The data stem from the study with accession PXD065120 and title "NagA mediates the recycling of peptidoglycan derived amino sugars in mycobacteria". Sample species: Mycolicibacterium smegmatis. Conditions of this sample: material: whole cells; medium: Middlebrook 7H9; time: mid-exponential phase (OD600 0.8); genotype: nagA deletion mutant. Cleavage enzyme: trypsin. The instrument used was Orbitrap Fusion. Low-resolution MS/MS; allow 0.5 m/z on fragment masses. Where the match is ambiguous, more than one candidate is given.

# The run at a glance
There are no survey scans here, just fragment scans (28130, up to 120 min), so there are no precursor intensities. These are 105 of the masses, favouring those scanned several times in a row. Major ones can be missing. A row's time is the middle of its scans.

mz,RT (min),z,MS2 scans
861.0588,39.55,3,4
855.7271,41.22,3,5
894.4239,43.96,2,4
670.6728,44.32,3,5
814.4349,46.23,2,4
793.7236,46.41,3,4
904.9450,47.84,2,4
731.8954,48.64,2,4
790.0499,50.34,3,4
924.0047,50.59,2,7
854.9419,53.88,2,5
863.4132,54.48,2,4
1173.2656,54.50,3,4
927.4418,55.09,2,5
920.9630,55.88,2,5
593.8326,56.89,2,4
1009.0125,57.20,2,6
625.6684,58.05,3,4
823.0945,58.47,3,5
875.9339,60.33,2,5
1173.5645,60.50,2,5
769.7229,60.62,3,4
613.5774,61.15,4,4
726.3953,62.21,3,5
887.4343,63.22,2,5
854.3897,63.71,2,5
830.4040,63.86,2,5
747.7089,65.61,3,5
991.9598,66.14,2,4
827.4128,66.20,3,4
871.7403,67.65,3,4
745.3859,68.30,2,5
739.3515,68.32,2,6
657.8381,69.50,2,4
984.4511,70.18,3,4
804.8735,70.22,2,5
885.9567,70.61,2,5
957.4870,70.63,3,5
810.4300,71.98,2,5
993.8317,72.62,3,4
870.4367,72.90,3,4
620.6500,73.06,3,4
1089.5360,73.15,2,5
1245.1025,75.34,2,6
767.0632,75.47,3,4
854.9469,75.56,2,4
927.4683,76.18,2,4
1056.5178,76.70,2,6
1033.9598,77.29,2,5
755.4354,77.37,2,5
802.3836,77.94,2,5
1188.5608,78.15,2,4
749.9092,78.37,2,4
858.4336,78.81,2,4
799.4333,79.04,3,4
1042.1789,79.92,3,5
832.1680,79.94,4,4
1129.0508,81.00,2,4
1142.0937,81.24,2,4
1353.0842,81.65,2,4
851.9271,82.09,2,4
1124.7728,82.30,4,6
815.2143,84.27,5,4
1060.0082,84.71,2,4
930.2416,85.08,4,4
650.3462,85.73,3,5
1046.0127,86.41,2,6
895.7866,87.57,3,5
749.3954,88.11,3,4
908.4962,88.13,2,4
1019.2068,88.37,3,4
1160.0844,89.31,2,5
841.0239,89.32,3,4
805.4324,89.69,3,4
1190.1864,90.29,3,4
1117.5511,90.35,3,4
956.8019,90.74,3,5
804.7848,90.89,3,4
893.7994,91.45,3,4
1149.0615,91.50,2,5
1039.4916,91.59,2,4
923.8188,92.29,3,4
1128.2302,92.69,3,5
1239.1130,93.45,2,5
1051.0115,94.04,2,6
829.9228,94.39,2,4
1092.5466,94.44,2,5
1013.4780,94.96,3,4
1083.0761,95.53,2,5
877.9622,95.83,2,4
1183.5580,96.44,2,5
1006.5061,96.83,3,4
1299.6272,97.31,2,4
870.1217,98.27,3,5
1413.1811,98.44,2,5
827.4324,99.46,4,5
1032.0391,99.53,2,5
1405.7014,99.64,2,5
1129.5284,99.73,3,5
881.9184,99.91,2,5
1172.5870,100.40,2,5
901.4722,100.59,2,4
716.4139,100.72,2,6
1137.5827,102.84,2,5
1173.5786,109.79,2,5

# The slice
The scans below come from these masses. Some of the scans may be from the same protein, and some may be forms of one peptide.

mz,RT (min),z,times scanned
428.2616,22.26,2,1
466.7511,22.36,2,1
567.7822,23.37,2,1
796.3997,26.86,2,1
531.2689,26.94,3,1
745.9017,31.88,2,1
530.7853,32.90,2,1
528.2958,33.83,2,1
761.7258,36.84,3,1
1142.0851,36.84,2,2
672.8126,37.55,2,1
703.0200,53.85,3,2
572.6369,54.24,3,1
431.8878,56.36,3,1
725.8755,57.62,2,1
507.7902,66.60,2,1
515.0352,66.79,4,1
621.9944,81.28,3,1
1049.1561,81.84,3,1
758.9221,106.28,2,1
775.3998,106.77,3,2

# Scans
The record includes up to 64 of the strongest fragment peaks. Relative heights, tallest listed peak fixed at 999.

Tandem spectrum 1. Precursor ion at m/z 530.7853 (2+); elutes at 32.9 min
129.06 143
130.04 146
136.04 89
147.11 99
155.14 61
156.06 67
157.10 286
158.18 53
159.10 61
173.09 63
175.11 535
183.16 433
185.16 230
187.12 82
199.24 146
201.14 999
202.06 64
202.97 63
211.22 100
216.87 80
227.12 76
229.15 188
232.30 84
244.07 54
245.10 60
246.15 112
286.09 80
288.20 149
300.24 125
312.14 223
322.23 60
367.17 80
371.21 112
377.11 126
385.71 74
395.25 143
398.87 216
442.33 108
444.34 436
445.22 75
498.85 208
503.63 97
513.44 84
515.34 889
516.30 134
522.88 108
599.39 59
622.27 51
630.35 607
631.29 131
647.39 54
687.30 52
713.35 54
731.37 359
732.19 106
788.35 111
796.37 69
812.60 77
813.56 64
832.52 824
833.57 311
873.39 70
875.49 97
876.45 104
Assignment: EVTTDAGVLR (prob. 0.99)
From: Alpha/beta-fold C-C bond hydrolase (MSMEI_2827, I7G7R3)
Fragment assignments:
y1-18	157.10
y1	175.11
a2	201.14
b2	229.15
y2	288.20
b3-18	312.14
y4	444.34
y4+i	445.22
y5	515.34
y5+i	516.30
b6-18	599.39
y6	630.35
y6+i	631.29
y7-18	713.35
y7	731.37
y7+i	732.19
y8	832.52
y8+i	833.57

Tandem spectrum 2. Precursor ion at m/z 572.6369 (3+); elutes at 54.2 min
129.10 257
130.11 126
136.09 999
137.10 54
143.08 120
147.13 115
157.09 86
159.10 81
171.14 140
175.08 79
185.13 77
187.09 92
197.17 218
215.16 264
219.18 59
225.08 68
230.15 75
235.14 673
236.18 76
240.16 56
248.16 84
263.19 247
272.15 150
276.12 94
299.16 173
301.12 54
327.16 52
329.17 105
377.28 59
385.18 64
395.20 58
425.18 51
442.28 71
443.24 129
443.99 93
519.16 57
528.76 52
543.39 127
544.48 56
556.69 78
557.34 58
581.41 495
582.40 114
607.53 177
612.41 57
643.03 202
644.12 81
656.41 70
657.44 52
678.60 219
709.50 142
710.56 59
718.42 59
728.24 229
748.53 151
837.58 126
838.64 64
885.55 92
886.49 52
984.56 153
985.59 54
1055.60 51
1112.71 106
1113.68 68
Assignment: ELSTLTWHATTNLTK (prob. 0.99)
From: Methyltransferase, UbiE/COQ5 family protein (MSMEG_1049, A0QRA8)
Fragment assignments:
y1-18	129.10
y1	147.13
immonium W	159.10
a2	215.16
b2-18	225.08
y2-18	230.15
y2	248.16
y8(2+)	443.24
b11-18(2+)	612.41
b12(2+)	678.60
y7	748.53
y8	885.55
y8+i	886.49

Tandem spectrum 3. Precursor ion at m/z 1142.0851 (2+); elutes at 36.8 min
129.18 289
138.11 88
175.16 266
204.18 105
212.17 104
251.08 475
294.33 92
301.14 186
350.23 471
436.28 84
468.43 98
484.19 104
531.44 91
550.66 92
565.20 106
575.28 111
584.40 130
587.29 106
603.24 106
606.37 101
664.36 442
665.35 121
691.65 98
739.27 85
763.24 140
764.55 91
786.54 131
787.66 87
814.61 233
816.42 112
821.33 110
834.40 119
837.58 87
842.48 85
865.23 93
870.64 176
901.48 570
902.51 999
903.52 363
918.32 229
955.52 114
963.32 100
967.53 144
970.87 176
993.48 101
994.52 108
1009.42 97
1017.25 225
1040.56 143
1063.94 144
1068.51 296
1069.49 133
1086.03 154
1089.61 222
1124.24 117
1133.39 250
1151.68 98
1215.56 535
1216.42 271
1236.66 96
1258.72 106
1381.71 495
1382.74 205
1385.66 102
Assignment: LHVISGGPHGIPVSHTEEFNR (prob. 0.99)
From: Non-heme bromoperoxidase BPO-A2 (MSMEG_4707, A0R1C9)
Fragment assignments:
y1	175.16
b2	251.08
b3	350.23
y3	436.28
y4	565.20
b7	664.36
b7+i	665.35
b10	955.52
y18(2+)	967.53
y19(2+)	1017.25
a11	1040.56
b11	1068.51
b11+i	1069.49
y10	1215.56
y10+i	1216.42
a13	1236.66
y12	1385.66

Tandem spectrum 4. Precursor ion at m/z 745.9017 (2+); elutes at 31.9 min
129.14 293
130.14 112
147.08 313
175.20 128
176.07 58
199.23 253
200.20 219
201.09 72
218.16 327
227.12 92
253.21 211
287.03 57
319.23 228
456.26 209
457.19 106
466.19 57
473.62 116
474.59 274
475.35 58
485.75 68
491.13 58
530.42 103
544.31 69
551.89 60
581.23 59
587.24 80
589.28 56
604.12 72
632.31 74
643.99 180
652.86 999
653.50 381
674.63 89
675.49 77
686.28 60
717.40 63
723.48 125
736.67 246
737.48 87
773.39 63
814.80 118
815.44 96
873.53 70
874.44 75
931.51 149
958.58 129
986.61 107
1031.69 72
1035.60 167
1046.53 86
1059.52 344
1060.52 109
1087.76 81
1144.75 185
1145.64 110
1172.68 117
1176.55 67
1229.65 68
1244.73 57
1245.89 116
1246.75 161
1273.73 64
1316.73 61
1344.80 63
Assignment: ADIRPGYTGQLTAK (prob. 0.99)
From: Thiamine-binding protein domain-containing protein (MSMEG_0231, A0QP08)
Fragment assignments:
y1-18	129.14
y1	147.08
y2	218.16
y3	319.23
b4	456.26
b10(2+)	530.42
y12-18(2+)	643.99
y12(2+)	652.86
b7	773.39
b8	874.44
b9	931.51
y10	1035.60
b10	1059.52
b10+i	1060.52
b11	1172.68
b12	1273.73
a13	1316.73
b13	1344.80

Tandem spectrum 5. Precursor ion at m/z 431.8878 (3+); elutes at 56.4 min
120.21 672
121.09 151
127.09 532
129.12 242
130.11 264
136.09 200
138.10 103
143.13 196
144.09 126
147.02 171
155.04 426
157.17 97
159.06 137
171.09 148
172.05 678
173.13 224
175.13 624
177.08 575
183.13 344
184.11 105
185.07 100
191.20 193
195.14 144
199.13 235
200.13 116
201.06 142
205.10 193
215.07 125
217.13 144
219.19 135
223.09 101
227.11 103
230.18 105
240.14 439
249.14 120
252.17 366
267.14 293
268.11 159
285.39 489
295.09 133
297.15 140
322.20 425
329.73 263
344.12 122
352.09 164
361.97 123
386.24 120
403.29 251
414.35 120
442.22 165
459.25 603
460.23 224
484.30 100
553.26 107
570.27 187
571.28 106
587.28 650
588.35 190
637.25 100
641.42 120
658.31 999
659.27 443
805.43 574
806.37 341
Assignment: GNLGFFAQHFR (prob. 0.99)
From: Alpha/beta-fold C-C bond hydrolase (MSMEI_2827, I7G7R3)
Fragment assignments:
immonium F	120.21
b2-17	155.04
y1-18	157.17
b2	172.05
y1	175.13
y3(2+)	230.18
b3-18	267.14
y2	322.20
y5(2+)	329.73
y6(2+)	403.29
y3-17	442.22
y3	459.25
y3+i	460.23
y4-17	570.27
y4	587.28
y4+i	588.35
y5	658.31
y5+i	659.27
y6	805.43
y6+i	806.37

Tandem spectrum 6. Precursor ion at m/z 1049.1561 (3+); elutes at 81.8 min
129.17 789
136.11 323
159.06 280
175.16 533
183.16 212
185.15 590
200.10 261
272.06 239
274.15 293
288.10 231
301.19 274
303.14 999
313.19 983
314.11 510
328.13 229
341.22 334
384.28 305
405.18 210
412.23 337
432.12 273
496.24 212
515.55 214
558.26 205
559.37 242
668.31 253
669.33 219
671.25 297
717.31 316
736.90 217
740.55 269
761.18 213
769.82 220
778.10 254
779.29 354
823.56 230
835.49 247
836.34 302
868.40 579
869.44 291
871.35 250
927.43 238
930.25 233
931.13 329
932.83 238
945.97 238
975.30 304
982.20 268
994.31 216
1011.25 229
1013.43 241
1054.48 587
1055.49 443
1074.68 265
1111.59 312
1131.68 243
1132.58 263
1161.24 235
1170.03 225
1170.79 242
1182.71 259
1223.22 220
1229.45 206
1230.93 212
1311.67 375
Assignment: LAQVLYHDWEAETYDEKWSISYDQR (prob. 0.99)
From: Methyltransferase, UbiE/COQ5 family protein (MSMEG_1049, A0QRA8)
Fragment assignments:
immonium Y	136.11
immonium W	159.06
y1	175.16
b2	185.15
y2	303.14
b3	313.19
a4	384.28
b4	412.23
y5	668.31
b13-18(2+)	769.82
b13(2+)	779.29
y7	868.40
y7+i	869.44
y15(2+)	945.97
y8	1054.48
y8+i	1055.49
y18(2+)	1161.24
y9	1182.71
y19(2+)	1229.45
y10	1311.67

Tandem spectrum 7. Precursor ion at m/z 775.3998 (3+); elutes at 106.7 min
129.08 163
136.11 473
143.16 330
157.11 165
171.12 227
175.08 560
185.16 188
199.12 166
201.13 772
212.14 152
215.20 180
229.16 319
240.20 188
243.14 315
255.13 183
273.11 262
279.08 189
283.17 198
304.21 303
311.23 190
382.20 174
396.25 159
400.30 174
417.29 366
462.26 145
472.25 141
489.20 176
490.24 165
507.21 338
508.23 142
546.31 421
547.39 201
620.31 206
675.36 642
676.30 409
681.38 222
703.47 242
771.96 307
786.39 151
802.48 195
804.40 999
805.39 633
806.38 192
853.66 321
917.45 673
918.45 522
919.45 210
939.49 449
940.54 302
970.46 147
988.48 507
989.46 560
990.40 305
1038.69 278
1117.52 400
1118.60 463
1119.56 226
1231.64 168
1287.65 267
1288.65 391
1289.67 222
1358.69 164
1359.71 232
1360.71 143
Assignment: RRGAHAAISAQLDGIDADLM[Oxidation]AR (prob. 0.20); MMGADGLRAATLTAIASANYVAR (prob. 0.10)
From: Uncharacterized protein (MSMEG_6434, A0R659), if the peptide is right
Fragment assignments, assuming the first:
a1	129.08
y1-18 or b2(2+)	157.11
y1	175.08
y5(2+)	311.23
b8(2+)	417.29
y4-17 or y9(2+)	489.20

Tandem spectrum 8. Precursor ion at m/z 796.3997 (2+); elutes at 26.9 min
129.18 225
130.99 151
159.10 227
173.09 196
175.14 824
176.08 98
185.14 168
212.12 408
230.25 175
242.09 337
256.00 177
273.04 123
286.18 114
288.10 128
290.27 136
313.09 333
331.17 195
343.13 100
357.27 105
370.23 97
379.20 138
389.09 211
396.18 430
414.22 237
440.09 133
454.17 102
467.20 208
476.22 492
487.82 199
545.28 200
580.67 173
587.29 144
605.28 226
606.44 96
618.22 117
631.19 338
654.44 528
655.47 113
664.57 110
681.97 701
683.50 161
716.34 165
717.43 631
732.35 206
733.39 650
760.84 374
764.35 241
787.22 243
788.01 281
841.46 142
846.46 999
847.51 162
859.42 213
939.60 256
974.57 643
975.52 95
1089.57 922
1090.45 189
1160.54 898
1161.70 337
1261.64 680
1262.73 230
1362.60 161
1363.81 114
Assignment: ASATTADKLQESVDR (prob. 0.99)
From: Transcriptional regulator, TetR family protein (MSMEG_0859, A0QQS3)
Fragment assignments:
a2	130.99
b2	159.10
y1	175.14
b3-18	212.12
b3	230.25
y2-17	273.04
y2	290.27
b4-18	313.09
b4	331.17
y3	389.09
b5-18	414.22
y4	476.22
y8(2+)	487.82
y9(2+)	545.28
y5-18	587.29
y5	605.28
y5+i	606.44
b7	618.22
y11(2+)	631.19
y12(2+)	681.97
y6-17	716.34
y13(2+)	717.43
y6	733.39
y14(2+)	760.84
parent-18(2+)	787.22
b9-18	841.46
y7	846.46
y7+i	847.51
b9	859.42
y8	974.57
y8+i	975.52
y9	1089.57
y9+i	1090.45
y10	1160.54
y10+i	1161.70
y11	1261.64
y11+i	1262.73
y12	1362.60

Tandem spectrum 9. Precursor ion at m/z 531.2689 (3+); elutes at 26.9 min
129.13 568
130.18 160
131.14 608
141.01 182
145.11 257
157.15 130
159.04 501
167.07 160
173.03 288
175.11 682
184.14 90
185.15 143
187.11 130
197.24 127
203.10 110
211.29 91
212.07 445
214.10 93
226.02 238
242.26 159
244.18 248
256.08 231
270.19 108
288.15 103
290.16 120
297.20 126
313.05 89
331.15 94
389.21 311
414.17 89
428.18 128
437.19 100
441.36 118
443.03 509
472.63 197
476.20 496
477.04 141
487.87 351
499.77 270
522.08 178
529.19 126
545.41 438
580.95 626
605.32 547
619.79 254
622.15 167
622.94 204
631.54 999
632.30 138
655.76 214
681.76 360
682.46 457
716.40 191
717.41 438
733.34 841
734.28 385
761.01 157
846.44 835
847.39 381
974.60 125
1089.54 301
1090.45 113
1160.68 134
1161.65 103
The same neutral mass as scan 8, in a different charge state and at about the same time. The peaks in common include that scan's y8(2+), y9, y9(2+), y10, y11(2+), y12(2+), y13(2+) and y14(2+).
Assignment: ASATTADKLQESVDR (prob. 0.99)
From: Transcriptional regulator, TetR family protein (MSMEG_0859, A0QQS3)
Fragment assignments:
a2	131.14
b2-18	141.01
b2	159.04
y1	175.11
b3-18	212.07
y2	290.16
b4-18	313.05
b4	331.15
y3	389.21
b5-18	414.17
y4	476.20
y4+i	477.04
y8(2+)	487.87
y9(2+)	545.41
y10(2+)	580.95
y5	605.32
y11(2+)	631.54
y12(2+)	681.76
y13(2+)	717.41
y6	733.34
y6+i	734.28
y14(2+)	761.01
y7	846.44
y7+i	847.39
y8	974.60
y9	1089.54
y9+i	1090.45
y10	1160.68
y10+i	1161.65

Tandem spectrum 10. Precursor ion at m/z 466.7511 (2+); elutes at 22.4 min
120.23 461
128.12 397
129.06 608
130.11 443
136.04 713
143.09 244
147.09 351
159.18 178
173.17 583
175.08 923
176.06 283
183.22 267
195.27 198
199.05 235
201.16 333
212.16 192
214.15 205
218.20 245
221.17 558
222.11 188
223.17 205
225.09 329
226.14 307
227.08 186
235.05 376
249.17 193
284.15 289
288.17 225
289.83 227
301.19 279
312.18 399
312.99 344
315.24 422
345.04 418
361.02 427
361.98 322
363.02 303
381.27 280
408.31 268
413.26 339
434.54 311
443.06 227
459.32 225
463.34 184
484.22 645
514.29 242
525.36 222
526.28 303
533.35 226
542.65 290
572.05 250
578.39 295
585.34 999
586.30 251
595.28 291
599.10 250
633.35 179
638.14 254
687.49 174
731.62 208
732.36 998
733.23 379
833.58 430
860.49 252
Assignment: VTFTATHR (prob. 0.99)
From: Lipid/polyisoprenoid-binding YceI-like domain-containing protein (MSMEI_0096, I7FCG1)
Fragment assignments:
immonium F	120.23
a2	173.17
y1	175.08
b2-18	183.22
b2	201.16
y2	312.18
y3	413.26
y4	484.22
y5	585.34
y5+i	586.30
y6	732.36
y6+i	733.23
y7	833.58

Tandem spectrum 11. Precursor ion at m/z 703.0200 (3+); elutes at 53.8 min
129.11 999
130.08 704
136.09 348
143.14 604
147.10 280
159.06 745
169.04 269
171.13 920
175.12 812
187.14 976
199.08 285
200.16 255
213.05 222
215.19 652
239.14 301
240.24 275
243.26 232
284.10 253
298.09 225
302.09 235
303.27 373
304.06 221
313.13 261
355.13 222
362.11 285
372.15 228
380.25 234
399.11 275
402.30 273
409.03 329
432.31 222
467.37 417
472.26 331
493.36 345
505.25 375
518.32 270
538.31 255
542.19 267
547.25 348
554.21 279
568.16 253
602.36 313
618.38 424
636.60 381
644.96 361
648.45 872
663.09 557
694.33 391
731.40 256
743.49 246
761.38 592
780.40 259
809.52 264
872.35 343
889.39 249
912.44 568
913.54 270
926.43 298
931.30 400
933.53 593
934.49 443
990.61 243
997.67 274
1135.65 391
Assignment: TLVTHTYDWTQLTDEKR (prob. 0.99)
From: Transcriptional regulator, TetR family protein (MSMEG_0859, A0QQS3)
Fragment assignments:
immonium Y	136.09
immonium W	159.06
y1	175.12
a2	187.14
b2	215.19
y2	303.27
y3	432.31
y4	547.25
y5	648.45
y6-18	743.49
y6	761.38
y7	889.39
y8	990.61

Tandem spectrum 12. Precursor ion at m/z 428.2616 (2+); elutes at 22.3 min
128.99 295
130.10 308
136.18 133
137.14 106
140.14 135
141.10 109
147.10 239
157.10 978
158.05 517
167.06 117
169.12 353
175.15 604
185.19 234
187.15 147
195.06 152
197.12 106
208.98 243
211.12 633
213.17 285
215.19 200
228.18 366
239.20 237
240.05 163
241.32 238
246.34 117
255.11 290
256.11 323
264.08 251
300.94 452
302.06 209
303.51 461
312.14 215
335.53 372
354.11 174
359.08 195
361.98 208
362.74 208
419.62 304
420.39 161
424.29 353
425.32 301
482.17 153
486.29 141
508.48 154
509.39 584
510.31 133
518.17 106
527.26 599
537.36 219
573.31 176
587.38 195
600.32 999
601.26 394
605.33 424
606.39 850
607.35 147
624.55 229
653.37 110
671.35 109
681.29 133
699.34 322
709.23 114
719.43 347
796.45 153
Assignment: RVPALSGR (prob. 0.99)
From: DUF58 domain-containing protein (MSMEI_3067, I7G8K6)
Fragment assignments:
y1-18	157.10
y1	175.15
a2	228.18
b2-17	239.20
b2	256.11
y6(2+)	300.94
parent-18(2+)	419.62
b4	424.29
y5-17	486.29
b5	537.36
y6	600.32
y6+i	601.26
b6-18	606.39
b7	681.29
y7	699.34

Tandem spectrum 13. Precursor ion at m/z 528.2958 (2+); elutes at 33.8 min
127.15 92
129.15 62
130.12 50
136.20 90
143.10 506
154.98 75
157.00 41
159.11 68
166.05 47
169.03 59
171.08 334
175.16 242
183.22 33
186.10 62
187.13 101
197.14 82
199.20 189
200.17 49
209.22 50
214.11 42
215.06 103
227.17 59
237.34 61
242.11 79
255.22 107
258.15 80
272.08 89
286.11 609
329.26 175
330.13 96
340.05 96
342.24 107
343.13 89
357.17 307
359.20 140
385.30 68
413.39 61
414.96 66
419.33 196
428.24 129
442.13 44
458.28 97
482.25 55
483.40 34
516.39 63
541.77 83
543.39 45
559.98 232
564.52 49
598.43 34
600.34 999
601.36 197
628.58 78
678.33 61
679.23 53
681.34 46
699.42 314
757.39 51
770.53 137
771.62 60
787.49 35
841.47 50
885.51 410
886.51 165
Assignment: AVDAVAAVSPR (prob. 0.99)
From: Thiamine-binding protein domain-containing protein (MSMEG_0231, A0QP08)
Fragment assignments:
a2	143.10
b2	171.08
y1	175.16
y2-17	255.22
a3	258.15
y2	272.08
b3	286.11
a4	329.26
b4	357.17
y3	359.20
a5	428.24
y4	458.28
b7	598.43
y6	600.34
y6+i	601.36
y7-18	681.34
y7	699.42
y8	770.53
y8+i	771.62
y9	885.51
y9+i	886.51

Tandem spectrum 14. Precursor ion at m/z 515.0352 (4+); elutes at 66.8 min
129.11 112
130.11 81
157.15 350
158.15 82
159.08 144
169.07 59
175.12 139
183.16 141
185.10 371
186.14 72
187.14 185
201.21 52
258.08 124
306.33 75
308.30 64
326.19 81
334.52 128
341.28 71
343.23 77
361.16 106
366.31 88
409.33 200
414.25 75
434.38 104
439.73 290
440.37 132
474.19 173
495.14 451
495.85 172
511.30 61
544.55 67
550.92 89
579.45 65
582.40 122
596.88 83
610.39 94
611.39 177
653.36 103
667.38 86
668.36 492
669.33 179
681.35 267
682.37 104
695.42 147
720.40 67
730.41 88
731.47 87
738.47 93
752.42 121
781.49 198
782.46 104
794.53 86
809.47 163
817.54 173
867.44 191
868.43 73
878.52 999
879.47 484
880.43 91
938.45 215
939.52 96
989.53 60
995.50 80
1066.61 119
Assignment: IAWRPAVAGEQPLGHLWR (prob. 0.99)
From: Transcriptional regulator, TetR family protein (MSMEG_0859, A0QQS3)
Fragment assignments:
a2 or y1-18	157.15
immonium W	159.08
y1	175.12
b2	185.10
y4(2+)	306.33
y2	361.16
y7(2+)	439.73
y3	474.19
y10(2+)	596.88
y4	611.39
a6	667.38
y5	668.36
y5+i	669.33
b6 or b13(2+)	695.42
y6	781.49
y6+i	782.46
b7	794.53
y7	878.52
y7+i	879.47
y8-17	989.53

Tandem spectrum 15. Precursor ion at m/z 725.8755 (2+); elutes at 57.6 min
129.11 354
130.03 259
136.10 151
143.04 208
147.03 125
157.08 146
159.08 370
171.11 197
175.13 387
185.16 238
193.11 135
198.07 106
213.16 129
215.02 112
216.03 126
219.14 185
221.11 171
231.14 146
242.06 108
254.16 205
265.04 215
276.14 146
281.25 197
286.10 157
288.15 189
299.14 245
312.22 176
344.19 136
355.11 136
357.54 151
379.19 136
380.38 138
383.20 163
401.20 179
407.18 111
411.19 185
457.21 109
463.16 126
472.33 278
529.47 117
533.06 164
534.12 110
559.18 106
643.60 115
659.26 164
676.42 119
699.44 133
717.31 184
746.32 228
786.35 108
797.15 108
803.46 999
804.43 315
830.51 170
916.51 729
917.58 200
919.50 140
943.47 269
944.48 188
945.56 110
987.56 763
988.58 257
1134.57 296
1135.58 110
Assignment: GASTFALGSFTVHR (prob. 0.99)
From: Oxidoreductase YdbC (MSMEG_2475, A0QV76)
Fragment assignments:
b2	129.11
y1-18	157.08
y1	175.13
b3-18	198.07
b3	216.03
b4-18	299.14
y2	312.22
y3	411.19
y5	659.26
y6	746.32
y7-17	786.35
y7	803.46
y7+i	804.43
y8	916.51
y8+i	917.58
y9	987.56
y9+i	988.58
y10	1134.57
y10+i	1135.58

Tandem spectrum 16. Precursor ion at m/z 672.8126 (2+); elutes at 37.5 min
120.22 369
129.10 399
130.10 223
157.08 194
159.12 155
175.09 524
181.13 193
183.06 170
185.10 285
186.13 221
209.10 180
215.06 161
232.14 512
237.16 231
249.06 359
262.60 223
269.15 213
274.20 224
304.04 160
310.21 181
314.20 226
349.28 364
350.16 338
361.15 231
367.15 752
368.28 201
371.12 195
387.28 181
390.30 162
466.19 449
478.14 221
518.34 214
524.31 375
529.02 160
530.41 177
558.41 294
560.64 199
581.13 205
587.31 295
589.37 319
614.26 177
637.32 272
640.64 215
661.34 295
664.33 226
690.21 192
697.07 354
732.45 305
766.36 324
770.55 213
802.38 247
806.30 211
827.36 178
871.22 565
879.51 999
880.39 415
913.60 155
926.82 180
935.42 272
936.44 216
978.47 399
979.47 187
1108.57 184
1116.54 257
Assignment: DNHVIEFEEGR (prob. 0.99)
From: Transcriptional regulator, TetR family protein (MSMEG_0859, A0QQS3)
Fragment assignments:
immonium F	120.22
y1-18	157.08
y1	175.09
y2	232.14
y3	361.15
b3	367.15
b3+i	368.28
b4	466.19
y9(2+)	558.41
y5	637.32
y6	766.36
a7	827.36
y7	879.51
y7+i	880.39
y8	978.47
y8+i	979.47

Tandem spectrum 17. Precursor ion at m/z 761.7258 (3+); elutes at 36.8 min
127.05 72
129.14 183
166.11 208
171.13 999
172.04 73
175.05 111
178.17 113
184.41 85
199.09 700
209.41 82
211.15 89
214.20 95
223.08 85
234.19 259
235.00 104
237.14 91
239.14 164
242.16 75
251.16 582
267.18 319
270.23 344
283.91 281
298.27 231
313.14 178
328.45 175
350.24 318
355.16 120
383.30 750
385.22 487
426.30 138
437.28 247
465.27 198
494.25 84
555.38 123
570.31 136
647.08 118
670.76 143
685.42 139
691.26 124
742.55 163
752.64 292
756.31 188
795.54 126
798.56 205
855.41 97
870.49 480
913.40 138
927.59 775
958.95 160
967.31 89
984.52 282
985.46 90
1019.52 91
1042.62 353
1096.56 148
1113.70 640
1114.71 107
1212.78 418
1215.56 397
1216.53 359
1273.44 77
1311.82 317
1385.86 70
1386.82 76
Same neutral mass as scan 3, at another charge and at about the same time. Recurring here: scan 3's b2, b3, y1, y10, y12 and y18(2+).
Assignment: LHVISGGPHGIPVSHTEEFNR (prob. 0.90)
From: Non-heme bromoperoxidase BPO-A2 (MSMEG_4707, A0R1C9)
Fragment assignments:
y1	175.05
a2	223.08
b2	251.16
b3	350.24
b16(2+) or y6	795.54
y18(2+)	967.31
y8	1019.52
y10	1215.56
y10+i	1216.53
y12	1385.86
y12+i	1386.82

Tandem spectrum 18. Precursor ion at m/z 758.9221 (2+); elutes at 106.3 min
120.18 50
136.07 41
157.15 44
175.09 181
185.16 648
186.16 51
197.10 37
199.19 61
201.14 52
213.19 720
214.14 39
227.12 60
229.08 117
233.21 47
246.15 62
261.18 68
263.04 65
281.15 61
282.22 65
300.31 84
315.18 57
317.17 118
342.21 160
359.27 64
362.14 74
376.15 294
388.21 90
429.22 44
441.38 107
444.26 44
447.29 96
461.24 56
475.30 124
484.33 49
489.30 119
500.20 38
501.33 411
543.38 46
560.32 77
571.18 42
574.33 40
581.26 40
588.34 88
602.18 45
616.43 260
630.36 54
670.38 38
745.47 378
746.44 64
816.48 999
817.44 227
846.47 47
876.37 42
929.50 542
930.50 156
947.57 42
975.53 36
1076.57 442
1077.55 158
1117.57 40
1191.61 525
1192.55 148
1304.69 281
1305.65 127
Assignment: VLLDFLAEDLAAAR (prob. 0.99)
From: Non-heme bromoperoxidase BPO-A2 (MSMEG_4707, A0R1C9)
Fragment assignments:
immonium F	120.18
y1-18	157.15
y1	175.09
a2	185.16
b2	213.19
y2-17	229.08
y2	246.15
y3	317.17
y4	388.21
b4	441.38
y5-17	484.33
y5	501.33
a5	560.32
b5	588.34
y6	616.43
y7	745.47
y7+i	746.44
y8	816.48
y8+i	817.44
y9	929.50
y9+i	930.50
y10	1076.57
y10+i	1077.55
y11	1191.61
y11+i	1192.55
y12	1304.69
y12+i	1305.65

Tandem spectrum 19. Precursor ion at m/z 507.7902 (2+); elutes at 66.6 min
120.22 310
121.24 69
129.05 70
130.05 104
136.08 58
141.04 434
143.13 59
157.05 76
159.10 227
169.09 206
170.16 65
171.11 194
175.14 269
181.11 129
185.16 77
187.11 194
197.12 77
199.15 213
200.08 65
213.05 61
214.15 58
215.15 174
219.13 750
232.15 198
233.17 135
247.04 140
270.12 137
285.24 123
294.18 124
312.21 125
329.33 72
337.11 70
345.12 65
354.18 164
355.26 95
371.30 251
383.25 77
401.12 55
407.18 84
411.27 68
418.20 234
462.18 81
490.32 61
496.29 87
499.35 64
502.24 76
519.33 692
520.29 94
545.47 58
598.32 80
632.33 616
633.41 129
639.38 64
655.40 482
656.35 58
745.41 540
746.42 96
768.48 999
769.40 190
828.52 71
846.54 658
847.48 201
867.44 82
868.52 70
Assignment: APTLLTWGR (prob. 0.99)
From: Alpha/beta-fold C-C bond hydrolase (MSMEI_2827, I7G7R3)
Fragment assignments:
a2	141.04
y1-18	157.05
immonium W	159.10
b2	169.09
y1	175.14
y2-17	215.15
y2	232.15
b3	270.12
b4	383.25
y3-17	401.12
y3	418.20
b5	496.29
y4-17	502.24
y4	519.33
y4+i	520.29
y5	632.33
y5+i	633.41
y6	745.41
y6+i	746.42
y7-18	828.52
y7	846.54
y7+i	847.48

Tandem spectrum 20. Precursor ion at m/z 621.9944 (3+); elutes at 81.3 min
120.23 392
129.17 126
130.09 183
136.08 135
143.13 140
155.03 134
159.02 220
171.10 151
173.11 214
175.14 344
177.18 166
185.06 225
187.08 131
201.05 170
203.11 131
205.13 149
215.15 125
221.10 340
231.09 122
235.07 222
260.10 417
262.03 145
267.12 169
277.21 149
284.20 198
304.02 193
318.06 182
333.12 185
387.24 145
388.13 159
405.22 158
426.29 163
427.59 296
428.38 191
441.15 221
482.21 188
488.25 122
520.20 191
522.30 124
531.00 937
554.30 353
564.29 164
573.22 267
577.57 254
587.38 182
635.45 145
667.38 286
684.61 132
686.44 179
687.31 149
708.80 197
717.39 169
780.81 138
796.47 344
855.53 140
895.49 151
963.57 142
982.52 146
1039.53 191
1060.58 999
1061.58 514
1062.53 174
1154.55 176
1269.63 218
Assignment: VGFGAMQLPGPHVFGPPR (prob. 0.99)
From: Oxidoreductase YdbC (MSMEG_2475, A0QV76)
Fragment assignments:
immonium F	120.23
a2	129.17
y1	175.14
y3(2+)	185.06
b3	304.02
a4	333.12
y7(2+)	405.22
y4	426.29
y9(2+)	482.21
y10(2+)	531.00
y5	573.22
y11(2+)	587.38
y15(2+)	780.81
y9	963.57
y10	1060.58
y10+i	1061.58

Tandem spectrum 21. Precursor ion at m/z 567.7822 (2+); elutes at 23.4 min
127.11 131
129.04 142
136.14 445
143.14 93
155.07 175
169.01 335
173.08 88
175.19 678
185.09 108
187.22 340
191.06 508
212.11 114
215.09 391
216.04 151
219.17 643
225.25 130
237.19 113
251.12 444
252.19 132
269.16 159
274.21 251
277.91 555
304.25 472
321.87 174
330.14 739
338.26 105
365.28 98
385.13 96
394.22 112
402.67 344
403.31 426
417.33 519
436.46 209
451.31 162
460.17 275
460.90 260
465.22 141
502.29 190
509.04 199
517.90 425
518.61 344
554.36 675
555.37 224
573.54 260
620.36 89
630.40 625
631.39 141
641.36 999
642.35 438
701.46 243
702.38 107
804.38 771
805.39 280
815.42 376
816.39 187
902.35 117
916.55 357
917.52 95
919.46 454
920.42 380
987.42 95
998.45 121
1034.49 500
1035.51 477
Assignment: M[Oxidation]ATNAGAVEVR (prob. 0.99)
From: Methyltransferase, UbiE/COQ5 family protein (MSMEG_1049, A0QRA8)
Fragment assignments:
y1	175.19
a2	191.06
b2	219.17
y2	274.21
y3	403.31
y4	502.29
y6	630.40
y6+i	631.39
y7	701.46
y7+i	702.38
y8	815.42
y8+i	816.39
y9	916.55
y9+i	917.52

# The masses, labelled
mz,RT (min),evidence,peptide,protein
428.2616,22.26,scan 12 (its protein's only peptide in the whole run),RVPALSGR,DUF58 domain-containing protein (I7G8K6) (rests on one peptide)
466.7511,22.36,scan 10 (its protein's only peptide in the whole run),VTFTATHR,Lipid/polyisoprenoid-binding YceI-like domain-containing protein (I7FCG1) (rests on one peptide)
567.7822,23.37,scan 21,M[Oxidation]ATNAGAVEVR,"Methyltransferase, UbiE/COQ5 family protein (A0QRA8)"
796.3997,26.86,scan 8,ASATTADKLQESVDR,"Transcriptional regulator, TetR family protein (A0QQS3)"
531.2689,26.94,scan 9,ASATTADKLQESVDR,"Transcriptional regulator, TetR family protein (A0QQS3)"
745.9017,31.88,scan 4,ADIRPGYTGQLTAK,Thiamine-binding protein domain-containing protein (A0QP08)
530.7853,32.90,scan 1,EVTTDAGVLR,Alpha/beta-fold C-C bond hydrolase (I7G7R3)
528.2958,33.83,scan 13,AVDAVAAVSPR,Thiamine-binding protein domain-containing protein (A0QP08)
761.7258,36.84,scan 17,LHVISGGPHGIPVSHTEEFNR,Non-heme bromoperoxidase BPO-A2 (A0R1C9)
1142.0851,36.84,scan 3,LHVISGGPHGIPVSHTEEFNR,Non-heme bromoperoxidase BPO-A2 (A0R1C9)
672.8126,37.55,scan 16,DNHVIEFEEGR,"Transcriptional regulator, TetR family protein (A0QQS3)"
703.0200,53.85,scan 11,TLVTHTYDWTQLTDEKR,"Transcriptional regulator, TetR family protein (A0QQS3)"
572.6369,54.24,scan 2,ELSTLTWHATTNLTK,"Methyltransferase, UbiE/COQ5 family protein (A0QRA8)"
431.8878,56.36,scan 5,GNLGFFAQHFR,Alpha/beta-fold C-C bond hydrolase (I7G7R3)
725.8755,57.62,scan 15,GASTFALGSFTVHR,Oxidoreductase YdbC (A0QV76)
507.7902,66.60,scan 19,APTLLTWGR,Alpha/beta-fold C-C bond hydrolase (I7G7R3)
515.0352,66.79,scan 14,IAWRPAVAGEQPLGHLWR,"Transcriptional regulator, TetR family protein (A0QQS3)"
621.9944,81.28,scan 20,VGFGAMQLPGPHVFGPPR,Oxidoreductase YdbC (A0QV76)
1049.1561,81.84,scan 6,LAQVLYHDWEAETYDEKWSISYDQR,"Methyltransferase, UbiE/COQ5 family protein (A0QRA8)"
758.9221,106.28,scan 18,VLLDFLAEDLAAAR,Non-heme bromoperoxidase BPO-A2 (A0R1C9)
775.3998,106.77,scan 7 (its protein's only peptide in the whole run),RRGAHAAISAQLDGIDADLM[Oxidation]AR (only a guess),"Uncharacterized protein (A0R659), if the peptide is right (rests on one peptide)"

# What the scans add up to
- Scans 1, 5 and 19: 3 peptides of Alpha/beta-fold C-C bond hydrolase (MSMEI_2827, I7G7R3). These scans cover residues 24-33, 61-71 and 238-246 of its 298 residues.
- Scans 2, 6 and 21: 3 peptides of Methyltransferase, UbiE/COQ5 family protein (MSMEG_1049, A0QRA8). These scans cover residues 30-54, 192-206 and 246-256 of its 326 residues.
- Scans 3, 17 and 18: 2 peptides of Non-heme bromoperoxidase BPO-A2 (MSMEG_4707, A0R1C9). These scans cover residues 250-284 of its 284 residues.
- Scans 4 and 13: 2 peptides of Thiamine-binding protein domain-containing protein (MSMEG_0231, A0QP08). These scans cover residues 59-69 and 76-89 of its 99 residues.
- Scans 8, 9, 11, 14 and 16: 4 peptides of Transcriptional regulator, TetR family protein (MSMEG_0859, A0QQS3). These scans cover residues 256-266, 268-285, 296-312 and 316-330 of its 337 residues.
- Scans 15 and 20: 2 peptides of Oxidoreductase YdbC (MSMEG_2475, A0QV76). These scans cover residues 2-33 of its 284 residues.